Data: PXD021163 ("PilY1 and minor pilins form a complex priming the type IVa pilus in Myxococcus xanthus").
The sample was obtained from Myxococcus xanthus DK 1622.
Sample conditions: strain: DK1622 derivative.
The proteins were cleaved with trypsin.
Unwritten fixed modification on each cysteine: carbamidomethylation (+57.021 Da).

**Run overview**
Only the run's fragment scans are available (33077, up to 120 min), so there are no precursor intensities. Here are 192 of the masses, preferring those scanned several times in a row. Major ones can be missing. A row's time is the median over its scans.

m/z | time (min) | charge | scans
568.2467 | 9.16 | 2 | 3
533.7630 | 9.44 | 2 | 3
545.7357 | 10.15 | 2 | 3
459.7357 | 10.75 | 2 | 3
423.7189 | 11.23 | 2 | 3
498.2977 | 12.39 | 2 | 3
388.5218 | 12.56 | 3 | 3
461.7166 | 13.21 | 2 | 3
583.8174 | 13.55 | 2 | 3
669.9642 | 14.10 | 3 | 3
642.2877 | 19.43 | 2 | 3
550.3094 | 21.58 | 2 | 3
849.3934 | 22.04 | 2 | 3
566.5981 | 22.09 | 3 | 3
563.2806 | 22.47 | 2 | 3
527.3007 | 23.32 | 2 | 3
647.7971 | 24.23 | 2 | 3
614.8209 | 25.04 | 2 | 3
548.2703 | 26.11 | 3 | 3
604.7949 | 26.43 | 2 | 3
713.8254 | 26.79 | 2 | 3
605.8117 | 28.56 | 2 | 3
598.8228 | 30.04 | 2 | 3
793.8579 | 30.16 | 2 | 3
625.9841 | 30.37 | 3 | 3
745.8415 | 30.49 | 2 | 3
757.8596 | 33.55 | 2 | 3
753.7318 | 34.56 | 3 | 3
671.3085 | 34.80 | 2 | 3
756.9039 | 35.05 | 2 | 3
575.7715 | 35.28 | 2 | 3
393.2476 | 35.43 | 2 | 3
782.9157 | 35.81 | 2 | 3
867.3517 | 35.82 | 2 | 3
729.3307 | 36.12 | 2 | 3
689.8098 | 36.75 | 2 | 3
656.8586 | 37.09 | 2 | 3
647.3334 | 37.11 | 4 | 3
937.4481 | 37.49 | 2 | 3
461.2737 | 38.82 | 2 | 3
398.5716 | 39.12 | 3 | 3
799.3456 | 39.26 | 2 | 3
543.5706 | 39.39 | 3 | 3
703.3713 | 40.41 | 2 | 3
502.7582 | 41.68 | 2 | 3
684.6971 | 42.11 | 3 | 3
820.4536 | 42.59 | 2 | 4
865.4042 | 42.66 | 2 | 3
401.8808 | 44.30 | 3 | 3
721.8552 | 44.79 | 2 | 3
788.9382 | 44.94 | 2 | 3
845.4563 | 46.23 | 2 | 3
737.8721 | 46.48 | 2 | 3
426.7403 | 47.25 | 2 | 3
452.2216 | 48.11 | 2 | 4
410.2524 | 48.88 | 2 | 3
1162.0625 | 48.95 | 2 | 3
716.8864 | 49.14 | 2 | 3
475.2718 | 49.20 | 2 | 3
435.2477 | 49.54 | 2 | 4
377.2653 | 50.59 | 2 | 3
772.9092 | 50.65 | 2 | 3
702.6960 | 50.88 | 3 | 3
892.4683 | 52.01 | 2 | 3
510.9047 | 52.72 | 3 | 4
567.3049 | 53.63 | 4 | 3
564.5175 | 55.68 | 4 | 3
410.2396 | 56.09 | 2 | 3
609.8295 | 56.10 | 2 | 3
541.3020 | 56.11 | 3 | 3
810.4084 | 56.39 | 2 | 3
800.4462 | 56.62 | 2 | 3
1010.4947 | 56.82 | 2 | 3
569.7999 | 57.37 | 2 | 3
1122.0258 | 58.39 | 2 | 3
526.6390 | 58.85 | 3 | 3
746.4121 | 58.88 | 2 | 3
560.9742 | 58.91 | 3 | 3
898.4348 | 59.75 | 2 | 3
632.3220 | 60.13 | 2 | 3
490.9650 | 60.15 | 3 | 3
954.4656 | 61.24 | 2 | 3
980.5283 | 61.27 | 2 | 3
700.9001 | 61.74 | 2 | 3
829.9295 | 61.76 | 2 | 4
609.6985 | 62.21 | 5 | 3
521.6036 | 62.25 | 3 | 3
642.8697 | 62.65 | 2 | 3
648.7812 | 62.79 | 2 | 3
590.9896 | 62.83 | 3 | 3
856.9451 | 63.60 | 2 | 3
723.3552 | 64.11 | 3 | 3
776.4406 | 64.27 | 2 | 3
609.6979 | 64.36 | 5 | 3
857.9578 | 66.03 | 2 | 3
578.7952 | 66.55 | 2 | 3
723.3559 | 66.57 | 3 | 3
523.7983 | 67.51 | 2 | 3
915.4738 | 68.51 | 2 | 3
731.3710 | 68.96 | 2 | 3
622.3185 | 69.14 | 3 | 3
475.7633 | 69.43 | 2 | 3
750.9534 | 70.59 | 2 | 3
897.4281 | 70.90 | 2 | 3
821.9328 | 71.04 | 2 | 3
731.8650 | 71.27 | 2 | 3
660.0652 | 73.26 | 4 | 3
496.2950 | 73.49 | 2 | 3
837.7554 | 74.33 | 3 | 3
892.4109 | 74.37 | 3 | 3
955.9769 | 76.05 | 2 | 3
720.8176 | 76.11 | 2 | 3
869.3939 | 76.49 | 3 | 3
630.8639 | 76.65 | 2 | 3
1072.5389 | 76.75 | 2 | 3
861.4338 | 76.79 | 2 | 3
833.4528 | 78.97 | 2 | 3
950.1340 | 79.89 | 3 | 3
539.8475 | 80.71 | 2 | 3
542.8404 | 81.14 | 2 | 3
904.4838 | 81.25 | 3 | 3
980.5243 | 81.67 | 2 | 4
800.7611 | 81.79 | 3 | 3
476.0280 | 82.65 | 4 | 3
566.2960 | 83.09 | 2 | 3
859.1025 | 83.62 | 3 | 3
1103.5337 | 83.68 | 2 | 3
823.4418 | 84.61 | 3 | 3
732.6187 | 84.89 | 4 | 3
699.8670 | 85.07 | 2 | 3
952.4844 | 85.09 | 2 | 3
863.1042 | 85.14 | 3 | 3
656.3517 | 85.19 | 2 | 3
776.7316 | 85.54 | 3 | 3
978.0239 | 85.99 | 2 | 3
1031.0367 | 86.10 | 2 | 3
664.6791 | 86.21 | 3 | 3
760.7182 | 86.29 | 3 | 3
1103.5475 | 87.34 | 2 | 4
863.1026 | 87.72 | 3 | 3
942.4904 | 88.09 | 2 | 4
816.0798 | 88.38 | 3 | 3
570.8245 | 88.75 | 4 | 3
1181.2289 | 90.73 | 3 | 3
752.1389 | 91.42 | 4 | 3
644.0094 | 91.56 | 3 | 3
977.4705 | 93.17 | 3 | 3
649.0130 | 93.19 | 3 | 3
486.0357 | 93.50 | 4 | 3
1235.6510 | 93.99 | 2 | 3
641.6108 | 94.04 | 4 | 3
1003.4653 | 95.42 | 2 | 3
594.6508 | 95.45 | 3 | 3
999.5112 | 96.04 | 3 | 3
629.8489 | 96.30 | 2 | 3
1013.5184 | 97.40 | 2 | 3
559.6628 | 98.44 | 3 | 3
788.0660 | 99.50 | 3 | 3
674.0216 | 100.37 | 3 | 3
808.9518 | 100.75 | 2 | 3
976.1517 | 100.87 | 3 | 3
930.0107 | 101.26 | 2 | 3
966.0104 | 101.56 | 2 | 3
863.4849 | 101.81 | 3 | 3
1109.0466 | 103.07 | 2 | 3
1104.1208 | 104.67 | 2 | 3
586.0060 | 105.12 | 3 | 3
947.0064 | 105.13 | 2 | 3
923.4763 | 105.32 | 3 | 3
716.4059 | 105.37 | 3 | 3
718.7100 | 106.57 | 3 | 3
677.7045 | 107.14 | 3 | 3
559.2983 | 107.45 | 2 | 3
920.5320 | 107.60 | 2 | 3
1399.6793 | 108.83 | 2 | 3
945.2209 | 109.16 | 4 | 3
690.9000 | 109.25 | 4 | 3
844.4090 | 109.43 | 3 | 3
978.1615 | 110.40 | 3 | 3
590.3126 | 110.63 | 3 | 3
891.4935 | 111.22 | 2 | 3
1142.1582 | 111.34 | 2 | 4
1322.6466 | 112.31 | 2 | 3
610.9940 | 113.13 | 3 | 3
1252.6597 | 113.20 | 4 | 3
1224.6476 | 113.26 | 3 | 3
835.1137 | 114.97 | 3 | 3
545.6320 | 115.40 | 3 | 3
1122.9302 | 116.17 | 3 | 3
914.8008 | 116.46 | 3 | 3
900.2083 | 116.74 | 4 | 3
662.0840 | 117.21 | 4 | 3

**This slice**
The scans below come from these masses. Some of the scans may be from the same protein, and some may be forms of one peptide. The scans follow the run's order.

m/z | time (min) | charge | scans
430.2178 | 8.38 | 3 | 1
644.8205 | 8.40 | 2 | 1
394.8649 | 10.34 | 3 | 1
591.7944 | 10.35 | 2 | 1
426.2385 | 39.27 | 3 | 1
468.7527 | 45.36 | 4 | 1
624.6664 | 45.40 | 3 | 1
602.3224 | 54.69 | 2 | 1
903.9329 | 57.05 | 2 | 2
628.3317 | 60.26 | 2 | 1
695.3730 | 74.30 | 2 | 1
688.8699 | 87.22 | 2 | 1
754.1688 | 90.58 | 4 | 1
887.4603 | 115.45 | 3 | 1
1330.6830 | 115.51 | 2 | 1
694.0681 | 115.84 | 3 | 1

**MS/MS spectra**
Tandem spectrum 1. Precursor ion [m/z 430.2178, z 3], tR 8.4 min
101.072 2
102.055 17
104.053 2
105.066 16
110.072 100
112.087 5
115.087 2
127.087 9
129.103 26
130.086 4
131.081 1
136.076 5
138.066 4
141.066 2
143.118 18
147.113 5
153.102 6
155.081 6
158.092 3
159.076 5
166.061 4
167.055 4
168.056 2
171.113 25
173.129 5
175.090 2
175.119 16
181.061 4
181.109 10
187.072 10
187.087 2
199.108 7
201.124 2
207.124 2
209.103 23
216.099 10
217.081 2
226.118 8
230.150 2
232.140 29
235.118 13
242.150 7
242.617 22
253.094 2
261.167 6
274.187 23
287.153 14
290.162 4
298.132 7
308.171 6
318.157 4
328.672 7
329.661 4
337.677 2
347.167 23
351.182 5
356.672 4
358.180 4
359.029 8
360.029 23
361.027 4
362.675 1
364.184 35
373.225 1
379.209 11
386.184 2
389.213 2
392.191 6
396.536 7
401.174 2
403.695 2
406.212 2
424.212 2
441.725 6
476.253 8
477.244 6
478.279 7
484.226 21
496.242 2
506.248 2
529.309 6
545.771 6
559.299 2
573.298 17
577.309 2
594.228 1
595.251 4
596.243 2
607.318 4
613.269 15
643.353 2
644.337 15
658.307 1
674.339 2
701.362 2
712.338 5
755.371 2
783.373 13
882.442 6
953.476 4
Annotated peaks: 175.119 [y1]; 232.140 [y2]; 347.167 [y3]; 484.226 [y4]; 242.617 [y4²⁺]; 613.269 [y5]; 712.338 [y6]; 356.672 [y6²⁺]; 783.373 [y7]; 392.191 [y7²⁺]; 882.442 [y8]; 441.725 [y8²⁺]; 953.476 [y9]; 477.244 [y9²⁺]; 545.771 [y10²⁺]; 364.184 [y10³⁺]; 396.536 [y11³⁺]; 199.108 [b2]; 577.309 [b6]; 158.092 [y1-NH3]; 596.243 [y5-NH3]; 298.132 [y5-H2O²⁺]; 318.157 [b3-H2O]; 559.299 [b6-H2O]; 171.113 [a2]; 308.171 [a3]; 424.212 [precursor-H2O³⁺]; 181.109 [int(HA-CO)]; 207.124 [int(PH-CO)]; 209.103 [int(HA)]; 235.118 [int(PH)]; 242.150 [int(AVA)]; 253.094 [int(HD)]; 379.209 [int(HAVA)]; 102.055 [immonium E]; 110.072 [immonium H]; 112.087 [immonium R-NH3]
Peptide call: TPHAVAVEHDGR
Assignment confidence: confident
Source protein: Non-ribosomal peptide synthetase/polyketide synthase (MXAN_3779, Q1D5W2)

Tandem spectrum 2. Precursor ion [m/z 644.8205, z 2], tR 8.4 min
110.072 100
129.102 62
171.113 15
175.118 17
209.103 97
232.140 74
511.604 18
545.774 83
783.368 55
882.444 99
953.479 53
The same neutral mass as scan 1, in a different charge state and at about the same time. Shared peaks include scan 1's y1, y2, y7, y8, y9 and y10²⁺.
Annotated peaks: 175.118 [y1]; 232.140 [y2]; 783.368 [y7]; 882.444 [y8]; 953.479 [y9]; 545.774 [y10²⁺]; 171.113 [a2]; 209.103 [int(HA)]; 110.072 [immonium H]
Peptide call: TPHAVAVEHDGR
Assignment confidence: confident
Source protein: Non-ribosomal peptide synthetase/polyketide synthase (MXAN_3779, Q1D5W2)

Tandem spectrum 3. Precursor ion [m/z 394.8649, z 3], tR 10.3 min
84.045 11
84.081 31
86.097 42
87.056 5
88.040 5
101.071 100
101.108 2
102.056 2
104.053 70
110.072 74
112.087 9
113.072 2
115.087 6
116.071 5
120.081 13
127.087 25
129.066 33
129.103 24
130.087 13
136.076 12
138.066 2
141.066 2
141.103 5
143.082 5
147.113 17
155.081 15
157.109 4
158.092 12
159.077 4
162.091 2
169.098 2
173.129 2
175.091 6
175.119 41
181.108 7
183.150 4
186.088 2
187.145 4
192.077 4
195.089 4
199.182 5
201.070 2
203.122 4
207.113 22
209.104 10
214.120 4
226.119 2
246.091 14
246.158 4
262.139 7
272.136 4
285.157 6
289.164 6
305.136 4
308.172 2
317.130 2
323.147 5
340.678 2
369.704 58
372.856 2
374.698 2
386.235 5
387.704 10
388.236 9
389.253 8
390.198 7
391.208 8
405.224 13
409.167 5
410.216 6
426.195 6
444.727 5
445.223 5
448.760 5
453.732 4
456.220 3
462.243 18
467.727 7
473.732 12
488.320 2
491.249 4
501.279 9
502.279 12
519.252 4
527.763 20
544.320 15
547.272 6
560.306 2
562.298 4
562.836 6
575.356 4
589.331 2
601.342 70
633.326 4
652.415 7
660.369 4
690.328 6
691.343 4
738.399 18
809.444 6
Annotated peaks: 175.119 [y1]; 289.164 [y2]; 388.236 [y3]; 544.320 [y5]; 601.342 [y6]; 738.399 [y7]; 369.704 [y7²⁺]; 809.444 [y8]; 405.224 [y8²⁺]; 462.243 [y9²⁺]; 527.763 [y10²⁺]; 129.066 [b2]; 157.109 [y1-H2O]; 158.092 [y1-NH3]; 272.136 [y2-NH3]; 453.732 [y9-NH3²⁺]; 519.252 [y10-NH3²⁺]; 101.071 [a2]; 181.108 [int(AH-CO)]; 186.088 [int(NA)]; 195.089 [int(HG)]; 209.104 [int(AH)]; 214.120 [int(VN)]; 246.091 [int(MN)]; 317.130 [int(AMN)]; 323.147 [int(NAH)]; 87.056 [immonium N]; 104.053 [immonium M]; 110.072 [immonium H]; 112.087 [immonium R-NH3]
Peptide call: GAMNAHGGVVNR
Assignment confidence: confident
Source protein: Non-ribosomal peptide synthetase/polyketide synthase (MXAN_3779, Q1D5W2)

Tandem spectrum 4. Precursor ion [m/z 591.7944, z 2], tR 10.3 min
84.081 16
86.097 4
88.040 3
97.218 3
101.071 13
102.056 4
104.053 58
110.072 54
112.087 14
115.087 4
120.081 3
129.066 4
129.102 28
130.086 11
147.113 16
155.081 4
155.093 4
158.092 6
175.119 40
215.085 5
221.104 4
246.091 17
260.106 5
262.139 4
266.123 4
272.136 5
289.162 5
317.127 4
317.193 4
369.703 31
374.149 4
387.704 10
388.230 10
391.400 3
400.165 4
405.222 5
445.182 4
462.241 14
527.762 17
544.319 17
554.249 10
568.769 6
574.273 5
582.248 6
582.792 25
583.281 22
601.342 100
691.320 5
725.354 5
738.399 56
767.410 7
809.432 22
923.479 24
The same neutral mass as scan 3, at another charge and at about the same time. Shared peaks include scan 3's y5, y6, y7, y7²⁺, y8, y8²⁺, y9²⁺ and y10²⁺.
Annotated peaks: 175.119 [y1]; 289.162 [y2]; 388.230 [y3]; 544.319 [y5]; 601.342 [y6]; 738.399 [y7]; 369.703 [y7²⁺]; 809.432 [y8]; 405.222 [y8²⁺]; 923.479 [y9]; 462.241 [y9²⁺]; 527.762 [y10²⁺]; 129.066 [b2]; 260.106 [b3]; 374.149 [b4]; 445.182 [b5]; 582.248 [b6]; 158.092 [y1-NH3]; 272.136 [y2-NH3]; 101.071 [a2]; 554.249 [a6]; 582.792 [precursor-H2O²⁺]; 583.281 [precursor-NH3²⁺]; 246.091 [int(MN)]; 266.123 [int(AHG)]; 317.127 [int(AMN)]; 104.053 [immonium M]; 110.072 [immonium H]; 112.087 [immonium R-NH3]
Peptide call: GAMNAHGGVVNR
Assignment confidence: confident
Source protein: Non-ribosomal peptide synthetase/polyketide synthase (MXAN_3779, Q1D5W2)

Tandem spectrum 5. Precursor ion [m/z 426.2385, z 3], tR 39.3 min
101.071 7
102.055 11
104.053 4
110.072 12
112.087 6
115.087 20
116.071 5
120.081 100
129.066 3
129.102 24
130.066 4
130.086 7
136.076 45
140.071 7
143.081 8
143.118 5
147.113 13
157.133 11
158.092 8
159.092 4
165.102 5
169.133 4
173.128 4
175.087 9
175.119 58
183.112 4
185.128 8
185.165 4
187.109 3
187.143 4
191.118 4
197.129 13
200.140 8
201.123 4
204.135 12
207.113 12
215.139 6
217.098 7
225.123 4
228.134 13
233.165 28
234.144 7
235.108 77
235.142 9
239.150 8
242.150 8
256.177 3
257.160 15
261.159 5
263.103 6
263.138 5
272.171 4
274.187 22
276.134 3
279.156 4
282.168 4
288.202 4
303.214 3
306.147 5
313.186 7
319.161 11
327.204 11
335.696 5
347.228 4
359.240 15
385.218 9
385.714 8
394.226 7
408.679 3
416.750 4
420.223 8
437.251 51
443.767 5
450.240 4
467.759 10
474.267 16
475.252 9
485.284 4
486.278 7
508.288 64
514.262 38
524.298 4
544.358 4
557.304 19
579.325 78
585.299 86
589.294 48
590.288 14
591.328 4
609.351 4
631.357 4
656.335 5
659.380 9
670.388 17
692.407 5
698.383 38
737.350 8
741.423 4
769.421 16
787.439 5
Annotated peaks: 175.119 [y1]; 274.187 [y2]; 437.251 [y3]; 508.288 [y4]; 579.325 [y5]; 692.407 [y6]; 256.177 [b2]; 385.218 [b3]; 514.262 [b4]; 585.299 [b5]; 698.383 [b6]; 769.421 [b7]; 158.092 [y1-NH3]; 257.160 [y2-NH3]; 420.223 [y3-NH3]; 239.150 [b2-NH3]; 120.081 [b2-NH3²⁺]; 557.304 [a5]; 670.388 [a6]; 741.423 [a7]; 115.087 [int(AA-CO)]; 143.081 [int(AA)]; 157.133 [int(AL-CO)]; 185.128 [int(AL)]; 207.113 [int(AY-CO)]; 235.108 [int(AY)]; 235.142 [int(YV-CO)]; 263.138 [int(YV)]; 306.147 [int(AAY)]; 327.204 [int(ALAA)]; 102.055 [immonium E]; 112.087 [immonium R-NH3]; 136.076 [immonium Y]
Peptide call: VREEALAAYVR
Assignment confidence: confident
Source protein: Non-ribosomal peptide synthetase/polyketide synthase (MXAN_3779, Q1D5W2)

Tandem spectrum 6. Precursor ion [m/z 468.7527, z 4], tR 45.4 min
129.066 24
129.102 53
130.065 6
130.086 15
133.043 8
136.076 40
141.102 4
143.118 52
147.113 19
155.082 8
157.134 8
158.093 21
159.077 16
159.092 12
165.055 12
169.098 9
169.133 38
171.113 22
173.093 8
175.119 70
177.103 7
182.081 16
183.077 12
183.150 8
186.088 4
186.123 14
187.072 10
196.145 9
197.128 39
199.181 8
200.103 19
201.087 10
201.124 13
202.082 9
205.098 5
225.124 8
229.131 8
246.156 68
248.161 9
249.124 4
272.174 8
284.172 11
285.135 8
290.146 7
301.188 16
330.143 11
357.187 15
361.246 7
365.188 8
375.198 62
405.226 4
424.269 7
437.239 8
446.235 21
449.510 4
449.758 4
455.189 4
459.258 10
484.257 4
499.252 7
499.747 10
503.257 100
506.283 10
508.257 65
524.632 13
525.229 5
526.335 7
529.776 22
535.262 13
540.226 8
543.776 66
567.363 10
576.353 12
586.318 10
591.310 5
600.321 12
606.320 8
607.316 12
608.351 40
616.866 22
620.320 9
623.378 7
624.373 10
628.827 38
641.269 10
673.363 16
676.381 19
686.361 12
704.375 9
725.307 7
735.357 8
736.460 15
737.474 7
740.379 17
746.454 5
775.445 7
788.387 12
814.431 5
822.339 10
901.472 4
Annotated peaks: 175.119 [y1]; 246.156 [y2]; 375.198 [y3]; 446.235 [y4]; 503.257 [y5]; 673.363 [y7]; 202.082 [b2]; 330.143 [b3]; 788.387 [b7]; 901.472 [b8]; 508.257 [b9²⁺]; 543.776 [b10²⁺]; 600.321 [b11²⁺]; 628.827 [b12²⁺]; 158.093 [y1-NH3]; 229.131 [y2-NH3]; 357.187 [y3-H2O]; 499.252 [b9-H2O²⁺]; 499.747 [b9-NH3²⁺]; 535.262 [b10-NH3²⁺]; 591.310 [b11-H2O²⁺]; 620.320 [b12-NH3²⁺]
Peptide call: SNQLAHHLNALGLGAEAR
Assignment confidence: confident
Source protein: Non-ribosomal peptide synthetase/polyketide synthase (MXAN_3779, Q1D5W2)

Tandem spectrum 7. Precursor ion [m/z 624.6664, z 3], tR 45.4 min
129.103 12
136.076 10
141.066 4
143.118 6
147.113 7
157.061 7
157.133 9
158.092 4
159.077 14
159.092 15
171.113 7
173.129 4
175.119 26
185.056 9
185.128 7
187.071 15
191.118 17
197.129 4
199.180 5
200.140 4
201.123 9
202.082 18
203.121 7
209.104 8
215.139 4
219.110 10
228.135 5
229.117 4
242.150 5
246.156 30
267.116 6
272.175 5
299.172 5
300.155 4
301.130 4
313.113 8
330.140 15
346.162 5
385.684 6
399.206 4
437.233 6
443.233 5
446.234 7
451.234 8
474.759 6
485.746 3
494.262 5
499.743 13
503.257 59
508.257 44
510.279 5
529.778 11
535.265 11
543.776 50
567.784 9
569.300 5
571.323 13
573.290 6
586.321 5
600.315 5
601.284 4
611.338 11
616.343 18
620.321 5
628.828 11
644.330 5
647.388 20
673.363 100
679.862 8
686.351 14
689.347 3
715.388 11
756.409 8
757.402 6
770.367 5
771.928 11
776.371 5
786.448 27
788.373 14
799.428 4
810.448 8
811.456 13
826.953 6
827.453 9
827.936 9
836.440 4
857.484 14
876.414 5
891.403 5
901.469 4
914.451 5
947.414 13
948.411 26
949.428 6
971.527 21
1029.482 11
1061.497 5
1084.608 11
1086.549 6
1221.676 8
Same neutral mass as scan 6, at another charge and at about the same time. Recurring here: scan 6's b10²⁺, b11²⁺, b12²⁺, y1, y2, y4, y5 and y7.
Annotated peaks: 175.119 [y1]; 246.156 [y2]; 446.234 [y4]; 503.257 [y5]; 616.343 [y6]; 673.363 [y7]; 786.448 [y8]; 857.484 [y9]; 971.527 [y10]; 1084.608 [y11]; 1221.676 [y12]; 611.338 [y12²⁺]; 679.862 [y13²⁺]; 715.388 [y14²⁺]; 771.928 [y15²⁺]; 202.082 [b2]; 330.140 [b3]; 788.373 [b7]; 901.469 [b8]; 451.234 [b8²⁺]; 508.257 [b9²⁺]; 1086.549 [b10]; 543.776 [b10²⁺]; 600.315 [b11²⁺]; 628.828 [b12²⁺]; 158.092 [y1-NH3]; 826.953 [y16-H2O²⁺]; 827.453 [y16-NH3²⁺]; 185.056 [b2-NH3]; 313.113 [b3-NH3]; 770.367 [b7-H2O]; 385.684 [b7-H2O²⁺]; 499.743 [b9-NH3²⁺]; 535.265 [b10-NH3²⁺]; 620.321 [b12-NH3²⁺]; 143.118 [int(LG-CO)]; 157.133 [int(LA-CO)]; 171.113 [int(LG)]; 185.128 [int(LA)]; 200.140 [int(LN-CO)]; 209.104 [int(AH)]; 228.135 [int(LN)]; 242.150 [int(QL)]; 299.172 [int(LNA)]; 346.162 [int(AHH)]
Peptide call: SNQLAHHLNALGLGAEAR
Assignment confidence: confident
Source protein: Non-ribosomal peptide synthetase/polyketide synthase (MXAN_3779, Q1D5W2)
Looks chimeric with: AFDDLDAPVER (2+), giving 571.323 [y5]; 686.351 [y6]; 799.428 [y7]; 914.451 [y8]; 1029.482 [y9]

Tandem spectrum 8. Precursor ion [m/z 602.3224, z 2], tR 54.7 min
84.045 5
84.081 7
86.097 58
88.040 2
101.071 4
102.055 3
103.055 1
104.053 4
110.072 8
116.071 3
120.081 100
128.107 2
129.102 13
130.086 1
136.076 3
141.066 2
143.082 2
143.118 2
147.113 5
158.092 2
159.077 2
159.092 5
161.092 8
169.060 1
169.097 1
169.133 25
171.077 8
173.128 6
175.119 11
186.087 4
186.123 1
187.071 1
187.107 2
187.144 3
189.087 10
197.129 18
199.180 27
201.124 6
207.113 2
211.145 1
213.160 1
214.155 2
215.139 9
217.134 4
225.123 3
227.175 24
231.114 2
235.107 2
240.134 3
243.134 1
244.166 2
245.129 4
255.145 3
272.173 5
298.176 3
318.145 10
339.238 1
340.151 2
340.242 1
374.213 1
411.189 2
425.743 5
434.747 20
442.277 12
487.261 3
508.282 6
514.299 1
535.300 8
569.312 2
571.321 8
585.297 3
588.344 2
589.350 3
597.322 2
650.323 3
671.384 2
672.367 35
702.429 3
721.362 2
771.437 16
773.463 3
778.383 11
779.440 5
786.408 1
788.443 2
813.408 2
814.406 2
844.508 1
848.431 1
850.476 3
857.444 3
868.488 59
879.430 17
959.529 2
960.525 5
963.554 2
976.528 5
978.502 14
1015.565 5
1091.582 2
Annotated peaks: 175.119 [y1]; 272.173 [y2]; 442.277 [y4]; 571.321 [y5]; 672.367 [y6]; 771.437 [y7]; 868.488 [y8]; 434.747 [y8²⁺]; 1015.565 [y9]; 508.282 [y9²⁺]; 189.087 [b2]; 158.092 [y1-NH3]; 255.145 [y2-NH3]; 850.476 [y8-H2O]; 425.743 [y8-H2O²⁺]; 171.077 [b2-H2O]; 318.145 [b3-H2O]; 161.092 [a2]; 159.077 [int(EG-CO)]; 169.060 [int(EG-H2O)]; 169.133 [int(PV-CO)]; 173.128 [int(VT-CO)]; 187.071 [int(EG)]; 197.129 [int(PV)]; 201.124 [int(VT)]; 207.113 [int(SF-CO)]; 211.145 [int(LP)]; 217.134 [int(FP-CO)]; 235.107 [int(SF)]; 245.129 [int(FP)]; 298.176 [int(PVT)]; 597.322 [int(PVTEGL)]; 84.045 [immonium E-H2O]; 86.097 [immonium L/I]; 102.055 [immonium E]; 120.081 [immonium F]
Peptide call: TSFPVTEGLPR
Assignment confidence: confident
Source protein: Non-ribosomal peptide synthetase/polyketide synthase (MXAN_3779, Q1D5W2)
Looks chimeric with: ILVTGADGFVGR (2+), giving 227.175 [b2]; 535.300 [y5]; 650.323 [y6]; 721.362 [y7]; 778.383 [y8]; 879.430 [y9]; 978.502 [y10]; 1091.582 [y11]

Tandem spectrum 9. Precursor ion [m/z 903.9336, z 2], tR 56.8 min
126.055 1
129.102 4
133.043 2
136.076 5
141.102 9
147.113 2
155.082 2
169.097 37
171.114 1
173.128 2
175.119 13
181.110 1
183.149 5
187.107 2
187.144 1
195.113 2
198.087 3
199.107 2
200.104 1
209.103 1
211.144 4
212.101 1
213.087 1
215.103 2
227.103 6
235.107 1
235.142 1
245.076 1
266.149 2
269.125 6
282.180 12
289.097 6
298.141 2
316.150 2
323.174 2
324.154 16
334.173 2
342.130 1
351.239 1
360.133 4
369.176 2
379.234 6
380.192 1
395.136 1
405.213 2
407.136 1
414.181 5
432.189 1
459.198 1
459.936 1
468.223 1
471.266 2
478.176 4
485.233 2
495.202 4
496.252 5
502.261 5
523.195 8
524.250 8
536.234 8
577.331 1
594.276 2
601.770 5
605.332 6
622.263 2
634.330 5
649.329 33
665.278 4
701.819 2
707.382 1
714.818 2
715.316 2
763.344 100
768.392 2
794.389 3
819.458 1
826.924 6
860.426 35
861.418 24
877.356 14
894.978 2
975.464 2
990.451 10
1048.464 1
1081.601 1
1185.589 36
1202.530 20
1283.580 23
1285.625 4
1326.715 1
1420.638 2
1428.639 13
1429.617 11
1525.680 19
Annotated peaks: 175.119 [y1]; 471.266 [y4]; 634.330 [y5]; 860.426 [y7]; 1185.589 [y10]; 289.097 [b3]; 360.133 [b4]; 523.195 [b5]; 622.263 [b6]; 495.202 [a5]; 133.043 [immonium C(cam)]; 136.076 [immonium Y]
Peptide call: AGCAYVPLDPEYPAQR
Assignment confidence: probable
Source protein: Non-ribosomal peptide synthetase/polyketide synthase (MXAN_3779, Q1D5W2)
Looks chimeric with: PALPPEPDEPDFPTER (2+), giving 169.097 [b2]; 282.180 [b3]; 379.234 [b4]; 502.261 [y4]; 605.332 [b6]; 649.329 [y5]; 990.451 [y8]; 1202.530 [y10]; 1525.680 [y13]

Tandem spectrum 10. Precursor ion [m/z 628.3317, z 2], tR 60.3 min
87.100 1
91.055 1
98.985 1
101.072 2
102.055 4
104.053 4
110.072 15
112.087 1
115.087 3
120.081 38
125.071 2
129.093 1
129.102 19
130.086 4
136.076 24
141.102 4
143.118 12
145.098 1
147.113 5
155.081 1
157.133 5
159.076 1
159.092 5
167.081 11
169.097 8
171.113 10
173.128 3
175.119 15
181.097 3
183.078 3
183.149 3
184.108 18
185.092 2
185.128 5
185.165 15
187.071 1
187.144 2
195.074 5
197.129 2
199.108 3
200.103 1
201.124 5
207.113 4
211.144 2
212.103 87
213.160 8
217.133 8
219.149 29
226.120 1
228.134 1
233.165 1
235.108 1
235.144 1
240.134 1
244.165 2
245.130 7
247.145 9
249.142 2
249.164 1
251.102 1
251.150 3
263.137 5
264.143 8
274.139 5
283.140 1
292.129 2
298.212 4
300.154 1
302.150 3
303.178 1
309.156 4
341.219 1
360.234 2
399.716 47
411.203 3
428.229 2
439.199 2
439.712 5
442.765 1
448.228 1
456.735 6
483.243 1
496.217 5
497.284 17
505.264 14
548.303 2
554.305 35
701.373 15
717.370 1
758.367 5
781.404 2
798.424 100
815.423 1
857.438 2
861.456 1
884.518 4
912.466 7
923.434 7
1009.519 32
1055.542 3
Annotated peaks: 175.119 [y1]; 303.178 [y3]; 497.284 [y5]; 554.305 [y6]; 701.373 [y7]; 798.424 [y8]; 399.716 [y8²⁺]; 912.466 [y9]; 456.735 [y9²⁺]; 1009.519 [y10]; 505.264 [y10²⁺]; 247.145 [b2]; 781.404 [y8-NH3]; 448.228 [y9-NH3²⁺]; 219.149 [a2]; 155.081 [int(GP)]; 184.108 [int(PN-CO)]; 197.129 [int(VP)]; 212.103 [int(PN)]; 217.133 [int(PF-CO)]; 226.120 [int(PGA)]; 245.130 [int(PF)]; 302.150 [int(PFG)]; 309.156 [int(PNP)]; 112.087 [immonium R-NH3]; 120.081 [immonium F]
Peptide call: FVPNPFGPPGAR
Assignment confidence: confident
Source protein: Non-ribosomal peptide synthetase/polyketide synthase (MXAN_3779, Q1D5W2)

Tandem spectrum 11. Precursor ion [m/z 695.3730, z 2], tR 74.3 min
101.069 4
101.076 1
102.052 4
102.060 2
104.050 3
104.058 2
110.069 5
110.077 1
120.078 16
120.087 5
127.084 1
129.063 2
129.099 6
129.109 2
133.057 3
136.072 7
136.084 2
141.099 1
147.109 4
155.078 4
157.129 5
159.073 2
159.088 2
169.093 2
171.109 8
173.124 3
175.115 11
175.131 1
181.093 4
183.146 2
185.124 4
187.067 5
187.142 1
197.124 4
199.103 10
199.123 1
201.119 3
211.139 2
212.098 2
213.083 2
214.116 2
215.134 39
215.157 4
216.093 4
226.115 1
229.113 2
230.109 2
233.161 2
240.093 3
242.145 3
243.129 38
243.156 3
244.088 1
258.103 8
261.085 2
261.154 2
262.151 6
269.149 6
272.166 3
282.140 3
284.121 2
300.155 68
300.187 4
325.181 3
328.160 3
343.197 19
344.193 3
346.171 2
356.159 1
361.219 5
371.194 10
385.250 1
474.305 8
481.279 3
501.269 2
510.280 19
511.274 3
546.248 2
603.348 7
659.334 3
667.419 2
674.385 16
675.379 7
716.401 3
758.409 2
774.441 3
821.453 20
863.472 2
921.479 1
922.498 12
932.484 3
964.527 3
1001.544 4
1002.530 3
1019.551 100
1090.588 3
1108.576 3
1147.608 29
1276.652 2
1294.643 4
Annotated peaks: 262.151 [y2]; 361.219 [y3]; 474.305 [y4]; 603.348 [y5]; 674.385 [y6]; 821.453 [y7]; 922.498 [y8]; 1019.551 [y9]; 510.280 [y9²⁺]; 1090.588 [y10]; 1147.608 [y11]; 1276.652 [y12]; 300.155 [b3]; 371.194 [b4]; 344.193 [y3-NH3]; 1001.544 [y9-H2O]; 1002.530 [y9-NH3]; 501.269 [y9-H2O²⁺]; 343.197 [a4]
Peptide call: LEGAPTFAELVSR
Assignment confidence: confident
Source protein: Non-ribosomal peptide synthetase/polyketide synthase (MXAN_3779, Q1D5W2)

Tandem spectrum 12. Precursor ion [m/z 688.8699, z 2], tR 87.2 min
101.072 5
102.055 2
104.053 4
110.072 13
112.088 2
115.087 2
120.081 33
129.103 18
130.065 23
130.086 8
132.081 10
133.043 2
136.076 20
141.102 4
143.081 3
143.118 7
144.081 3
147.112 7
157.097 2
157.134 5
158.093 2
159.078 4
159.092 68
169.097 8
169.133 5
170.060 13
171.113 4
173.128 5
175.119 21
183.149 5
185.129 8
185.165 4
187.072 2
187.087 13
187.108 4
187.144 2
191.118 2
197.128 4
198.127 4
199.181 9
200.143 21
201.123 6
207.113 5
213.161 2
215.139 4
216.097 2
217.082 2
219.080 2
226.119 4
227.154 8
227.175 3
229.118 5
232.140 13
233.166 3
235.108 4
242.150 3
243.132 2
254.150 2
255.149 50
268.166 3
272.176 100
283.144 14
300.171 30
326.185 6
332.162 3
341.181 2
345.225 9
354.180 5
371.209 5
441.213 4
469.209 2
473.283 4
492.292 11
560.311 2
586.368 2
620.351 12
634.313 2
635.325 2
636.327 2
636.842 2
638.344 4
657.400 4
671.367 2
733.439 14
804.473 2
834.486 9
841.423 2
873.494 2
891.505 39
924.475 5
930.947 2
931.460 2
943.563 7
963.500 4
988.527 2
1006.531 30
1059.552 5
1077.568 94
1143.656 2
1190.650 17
Annotated peaks: 175.119 [y1]; 232.140 [y2]; 345.225 [y3]; 492.292 [y4]; 620.351 [y5]; 733.439 [y6]; 834.486 [y7]; 891.505 [y8]; 1006.531 [y9]; 1077.568 [y10]; 1190.650 [y11]; 300.171 [b2]; 371.209 [b3]; 158.093 [y1-NH3]; 873.494 [y8-H2O]; 988.527 [y9-H2O]; 1059.552 [y10-H2O]; 272.176 [a2]; 143.118 [int(LG-CO)]; 157.134 [int(LA-CO)]; 159.078 [int(GT)]; 171.113 [int(LG)]; 185.129 [int(LA)]; 187.072 [int(AD)]; 187.144 [int(TL-CO)]; 197.128 [int(TL-H2O)]; 215.139 [int(TL)]; 242.150 [int(LQ)]; 101.072 [immonium Q]; 112.088 [immonium R-NH3]; 120.081 [immonium F]; 159.092 [immonium W]
Peptide call: WLADGTLQFLGR
Assignment confidence: confident
Source protein: Non-ribosomal peptide synthetase/polyketide synthase (MXAN_3779, Q1D5W2)

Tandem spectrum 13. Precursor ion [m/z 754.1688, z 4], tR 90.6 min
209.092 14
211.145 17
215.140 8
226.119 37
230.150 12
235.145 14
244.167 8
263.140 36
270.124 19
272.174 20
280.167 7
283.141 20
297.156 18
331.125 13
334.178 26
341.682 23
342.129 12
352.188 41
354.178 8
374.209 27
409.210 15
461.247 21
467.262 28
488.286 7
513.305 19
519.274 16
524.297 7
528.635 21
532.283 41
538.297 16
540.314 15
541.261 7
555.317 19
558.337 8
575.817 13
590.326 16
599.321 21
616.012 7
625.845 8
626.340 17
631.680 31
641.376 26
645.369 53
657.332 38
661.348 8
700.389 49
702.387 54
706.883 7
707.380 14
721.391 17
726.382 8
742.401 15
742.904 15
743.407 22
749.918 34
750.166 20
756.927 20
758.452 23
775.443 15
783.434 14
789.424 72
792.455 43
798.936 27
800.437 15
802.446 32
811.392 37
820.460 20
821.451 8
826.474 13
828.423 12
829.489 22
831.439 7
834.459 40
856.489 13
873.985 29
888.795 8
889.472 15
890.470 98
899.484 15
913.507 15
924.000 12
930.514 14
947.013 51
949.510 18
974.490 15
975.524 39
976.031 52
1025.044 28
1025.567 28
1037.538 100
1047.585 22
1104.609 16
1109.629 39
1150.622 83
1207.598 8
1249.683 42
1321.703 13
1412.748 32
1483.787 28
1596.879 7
Annotated peaks: 244.167 [y2]; 558.337 [y5]; 645.369 [y6]; 702.387 [y7]; 789.424 [y8]; 890.470 [y9]; 1037.538 [y10]; 519.274 [y10²⁺]; 1150.622 [y11]; 575.817 [y11²⁺]; 1249.683 [y12]; 1412.748 [y13]; 706.883 [y13²⁺]; 1483.787 [y14]; 742.401 [y14²⁺]; 1596.879 [y15]; 798.936 [y15²⁺]; 834.459 [y16²⁺]; 599.321 [y17³⁺]; 947.013 [y18²⁺]; 631.680 [y18³⁺]; 975.524 [y19²⁺]; 1025.044 [y20²⁺]; 726.382 [y21³⁺]; 226.119 [b2]; 889.472 [y17-H2O²⁺]; 209.092 [b2-NH3]; 409.210 [b4-NH3]; 721.391 [b7-NH3]; 820.460 [b8-NH3]; 1047.585 [b10-NH3]; 524.297 [b10-NH3²⁺]; 1104.609 [b11-NH3]; 700.389 [b14-H2O²⁺]; 756.927 [b15-H2O²⁺]; 792.455 [b16-H2O²⁺]; 873.985 [b17-H2O²⁺]; 924.000 [b18-NH3²⁺]; 749.918 [precursor-NH3⁴⁺]; 230.150 [int(TK)]; 235.145 [int(YV-CO)]; 263.140 [int(YV)]; 283.141 [int(GPQ)]; 297.156 [int(PQA)]; 334.178 [int(AYV)]; 354.178 [int(GPQA)]; 742.904 [y14²⁺ 13C]; 743.407 [y14²⁺ 13C2]; 750.166 [precursor-NH3⁴⁺ 13C]; 976.031 [y19²⁺ 13C]
Peptide call: QPVTKPSVQVGPQALAYVIFTSGSTGRPK
Assignment confidence: confident
Source protein: Non-ribosomal peptide synthetase/polyketide synthase (MXAN_3779, Q1D5W2)

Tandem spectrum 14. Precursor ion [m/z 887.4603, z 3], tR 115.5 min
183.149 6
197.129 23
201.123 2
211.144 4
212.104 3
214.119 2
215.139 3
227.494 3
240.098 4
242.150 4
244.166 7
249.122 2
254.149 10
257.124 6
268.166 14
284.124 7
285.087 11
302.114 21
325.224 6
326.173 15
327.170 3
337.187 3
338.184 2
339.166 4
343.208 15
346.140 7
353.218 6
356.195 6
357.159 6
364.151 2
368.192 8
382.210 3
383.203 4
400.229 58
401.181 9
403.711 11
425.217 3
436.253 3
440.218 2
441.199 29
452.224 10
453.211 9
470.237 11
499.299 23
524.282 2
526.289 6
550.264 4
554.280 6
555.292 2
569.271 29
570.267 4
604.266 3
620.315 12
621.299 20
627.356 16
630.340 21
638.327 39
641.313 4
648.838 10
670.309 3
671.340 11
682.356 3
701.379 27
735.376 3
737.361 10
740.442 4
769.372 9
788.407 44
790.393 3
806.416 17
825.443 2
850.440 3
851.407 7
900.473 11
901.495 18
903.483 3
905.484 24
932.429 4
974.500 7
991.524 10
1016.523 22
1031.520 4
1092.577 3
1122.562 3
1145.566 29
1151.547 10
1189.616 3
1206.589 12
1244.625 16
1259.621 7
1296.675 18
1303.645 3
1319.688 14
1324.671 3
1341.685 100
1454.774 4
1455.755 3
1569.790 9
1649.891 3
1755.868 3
Annotated peaks: 343.208 [y3]; 400.229 [y4]; 499.299 [y5]; 630.340 [y6]; 701.379 [y7]; 788.407 [y8]; 901.495 [y9]; 1016.523 [y10]; 1145.566 [y11]; 1244.625 [y12]; 1341.685 [y13]; 671.340 [y13²⁺]; 1454.774 [y14]; 1569.790 [y15]; 1755.868 [y16]; 257.124 [b2]; 356.195 [b3]; 470.237 [b4]; 638.327 [b6]; 735.376 [b7]; 806.416 [b8]; 905.484 [b9]; 1206.589 [b11]; 1319.688 [b12]; 383.203 [y4-NH3]; 1324.671 [y13-NH3]; 240.098 [b2-NH3]; 338.184 [b3-H2O]; 339.166 [b3-NH3]; 452.224 [b4-H2O]; 453.211 [b4-NH3]; 550.264 [b5-NH3]; 620.315 [b6-H2O]; 621.299 [b6-NH3]; 183.149 [int(LP-CO)]; 197.129 [int(PV)]; 201.123 [int(LS)]; 211.144 [int(LP)]; 212.104 [int(NP)]; 214.119 [int(VN)]; 254.149 [int(VGP)]; 268.166 [int(PAV)]; 302.114 [int(WD)]; 326.173 [int(DLP)]; 337.187 [int(PAPA)]; 382.210 [int(VNPA)]; 401.181 [int(VWD)]; 436.253 [int(PAPAV)]; 441.199 [int(PVED)]; 554.280 [int(PVEDL)]; 569.271 [int(PAVWD)]; 641.313 [int(PVEDLS)]; 682.356 [int(PAVWDL)]
Peptide call: QQVNPAPAVWDLPVEDLSAMVGPAR
Assignment confidence: probable
Source protein: Non-ribosomal peptide synthetase/polyketide synthase (MXAN_3779, Q1D5W2)

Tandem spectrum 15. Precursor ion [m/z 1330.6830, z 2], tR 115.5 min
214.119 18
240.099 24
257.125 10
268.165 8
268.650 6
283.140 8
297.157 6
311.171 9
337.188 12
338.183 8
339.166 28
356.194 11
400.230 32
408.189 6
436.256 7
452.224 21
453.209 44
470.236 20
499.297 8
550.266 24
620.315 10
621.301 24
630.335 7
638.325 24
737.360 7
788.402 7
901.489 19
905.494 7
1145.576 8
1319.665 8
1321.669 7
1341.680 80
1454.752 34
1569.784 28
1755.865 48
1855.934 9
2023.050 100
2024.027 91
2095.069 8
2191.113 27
Same neutral mass as scan 14, at another charge and at about the same time. Shared peaks include that scan's y6, y8, y9, y11, y13, y14, y15 and y16.
Annotated peaks: 400.230 [y4]; 499.297 [y5]; 630.335 [y6]; 788.402 [y8]; 901.489 [y9]; 1145.576 [y11]; 1341.680 [y13]; 1454.752 [y14]; 1569.784 [y15]; 1755.865 [y16]; 2023.050 [y19]; 2191.113 [y21]; 257.125 [b2]; 356.194 [b3]; 470.236 [b4]; 638.325 [b6]; 905.494 [b9]; 1319.665 [b12]; 240.099 [b2-NH3]; 338.183 [b3-H2O]; 339.166 [b3-NH3]; 452.224 [b4-H2O]; 453.209 [b4-NH3]; 550.266 [b5-NH3]; 620.315 [b6-H2O]; 621.301 [b6-NH3]; 1855.934 [b17-NH3]; 1321.669 [precursor-H2O²⁺]; 214.119 [int(VN)]; 268.165 [int(PAV)]; 283.140 [int(NPA)]; 311.171 [int(VNP)]; 337.188 [int(PAPA)]; 436.256 [int(PAPAV)]
Peptide call: QQVNPAPAVWDLPVEDLSAMVGPAR
Assignment confidence: confident
Source protein: Non-ribosomal peptide synthetase/polyketide synthase (MXAN_3779, Q1D5W2)

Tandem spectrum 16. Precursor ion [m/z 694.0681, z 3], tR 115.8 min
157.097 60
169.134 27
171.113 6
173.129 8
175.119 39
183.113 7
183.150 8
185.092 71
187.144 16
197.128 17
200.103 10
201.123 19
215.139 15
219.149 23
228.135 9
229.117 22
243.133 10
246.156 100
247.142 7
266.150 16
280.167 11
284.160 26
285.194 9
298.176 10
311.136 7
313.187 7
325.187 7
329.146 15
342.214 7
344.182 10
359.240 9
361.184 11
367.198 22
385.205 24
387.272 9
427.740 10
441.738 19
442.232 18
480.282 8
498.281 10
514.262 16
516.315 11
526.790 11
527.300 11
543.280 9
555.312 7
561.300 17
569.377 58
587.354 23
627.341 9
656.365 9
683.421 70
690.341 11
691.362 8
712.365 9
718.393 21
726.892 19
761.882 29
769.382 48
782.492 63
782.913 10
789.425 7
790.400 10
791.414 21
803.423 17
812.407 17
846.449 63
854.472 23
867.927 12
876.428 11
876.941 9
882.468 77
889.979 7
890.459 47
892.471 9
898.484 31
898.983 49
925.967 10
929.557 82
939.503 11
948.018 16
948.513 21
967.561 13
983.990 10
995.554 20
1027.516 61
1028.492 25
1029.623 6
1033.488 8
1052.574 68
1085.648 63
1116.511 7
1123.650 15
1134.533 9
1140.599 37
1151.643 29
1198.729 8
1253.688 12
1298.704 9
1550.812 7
Annotated peaks: 175.119 [y1]; 359.240 [y3]; 569.377 [y5]; 285.194 [y5²⁺]; 683.421 [y6]; 342.214 [y6²⁺]; 782.492 [y7]; 929.557 [y8]; 1085.648 [y10]; 1198.729 [y11]; 712.365 [b6]; 769.382 [b7]; 882.468 [b8]; 441.738 [b8²⁺]; 995.554 [b9]; 498.281 [b9²⁺]; 1052.574 [b10]; 526.790 [b10²⁺]; 1151.643 [b11]; 1298.704 [b12]; 854.472 [a8]; 967.561 [a9]; 1123.650 [a11]; 325.187 [int(NPL)]
Peptide call: SRPELEGLIGVFVNPLALR
Assignment confidence: confident
Source protein: Non-ribosomal peptide synthetase/polyketide synthase (MXAN_3779, Q1D5W2)
Looks chimeric with: SPVTLEAQIIHSLESLDAR (3+), giving 185.092 [b2]; 246.156 [y2]; 284.160 [b3]; 361.184 [y3]; 385.205 [b4]; 561.300 [y5]; 690.341 [y6]; 803.423 [y7]; 890.459 [y8]; 1027.516 [y9]; 1140.599 [y10]; 1253.688 [y11]

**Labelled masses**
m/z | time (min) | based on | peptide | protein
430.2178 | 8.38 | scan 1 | TPHAVAVEHDGR | Non-ribosomal peptide synthetase/polyketide synthase (Q1D5W2)
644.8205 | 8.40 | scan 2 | TPHAVAVEHDGR | Non-ribosomal peptide synthetase/polyketide synthase (Q1D5W2)
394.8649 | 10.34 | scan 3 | GAMNAHGGVVNR | Non-ribosomal peptide synthetase/polyketide synthase (Q1D5W2)
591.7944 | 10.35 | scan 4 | GAMNAHGGVVNR | Non-ribosomal peptide synthetase/polyketide synthase (Q1D5W2)
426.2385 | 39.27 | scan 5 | VREEALAAYVR | Non-ribosomal peptide synthetase/polyketide synthase (Q1D5W2)
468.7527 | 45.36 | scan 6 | SNQLAHHLNALGLGAEAR | Non-ribosomal peptide synthetase/polyketide synthase (Q1D5W2)
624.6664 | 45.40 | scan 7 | SNQLAHHLNALGLGAEAR | Non-ribosomal peptide synthetase/polyketide synthase (Q1D5W2)
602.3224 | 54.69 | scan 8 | TSFPVTEGLPR | Non-ribosomal peptide synthetase/polyketide synthase (Q1D5W2)
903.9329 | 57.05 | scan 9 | AGCAYVPLDPEYPAQR | Non-ribosomal peptide synthetase/polyketide synthase (Q1D5W2)
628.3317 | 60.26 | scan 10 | FVPNPFGPPGAR | Non-ribosomal peptide synthetase/polyketide synthase (Q1D5W2)
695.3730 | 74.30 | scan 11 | LEGAPTFAELVSR | Non-ribosomal peptide synthetase/polyketide synthase (Q1D5W2)
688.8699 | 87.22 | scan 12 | WLADGTLQFLGR | Non-ribosomal peptide synthetase/polyketide synthase (Q1D5W2)
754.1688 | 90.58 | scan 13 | QPVTKPSVQVGPQALAYVIFTSGSTGRPK | Non-ribosomal peptide synthetase/polyketide synthase (Q1D5W2)
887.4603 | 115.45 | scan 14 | QQVNPAPAVWDLPVEDLSAMVGPAR | Non-ribosomal peptide synthetase/polyketide synthase (Q1D5W2)
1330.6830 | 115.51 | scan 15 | QQVNPAPAVWDLPVEDLSAMVGPAR | Non-ribosomal peptide synthetase/polyketide synthase (Q1D5W2)
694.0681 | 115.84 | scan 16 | SRPELEGLIGVFVNPLALR | Non-ribosomal peptide synthetase/polyketide synthase (Q1D5W2)

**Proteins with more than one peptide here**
- Scans 1, 2, 3, 4, 5, 6, 7, 8, 9, 10, 11, 12, 13, 14, 15 and 16: 12 peptides of Non-ribosomal peptide synthetase/polyketide synthase (MXAN_3779, Q1D5W2). These scans cover residues 3508-3526, 3704-3715, 3726-3743, 3764-3779, 4053-4064, 4074-4085, 4343-4378, 4586-4609 and 4878-4918 of its 14274 residues.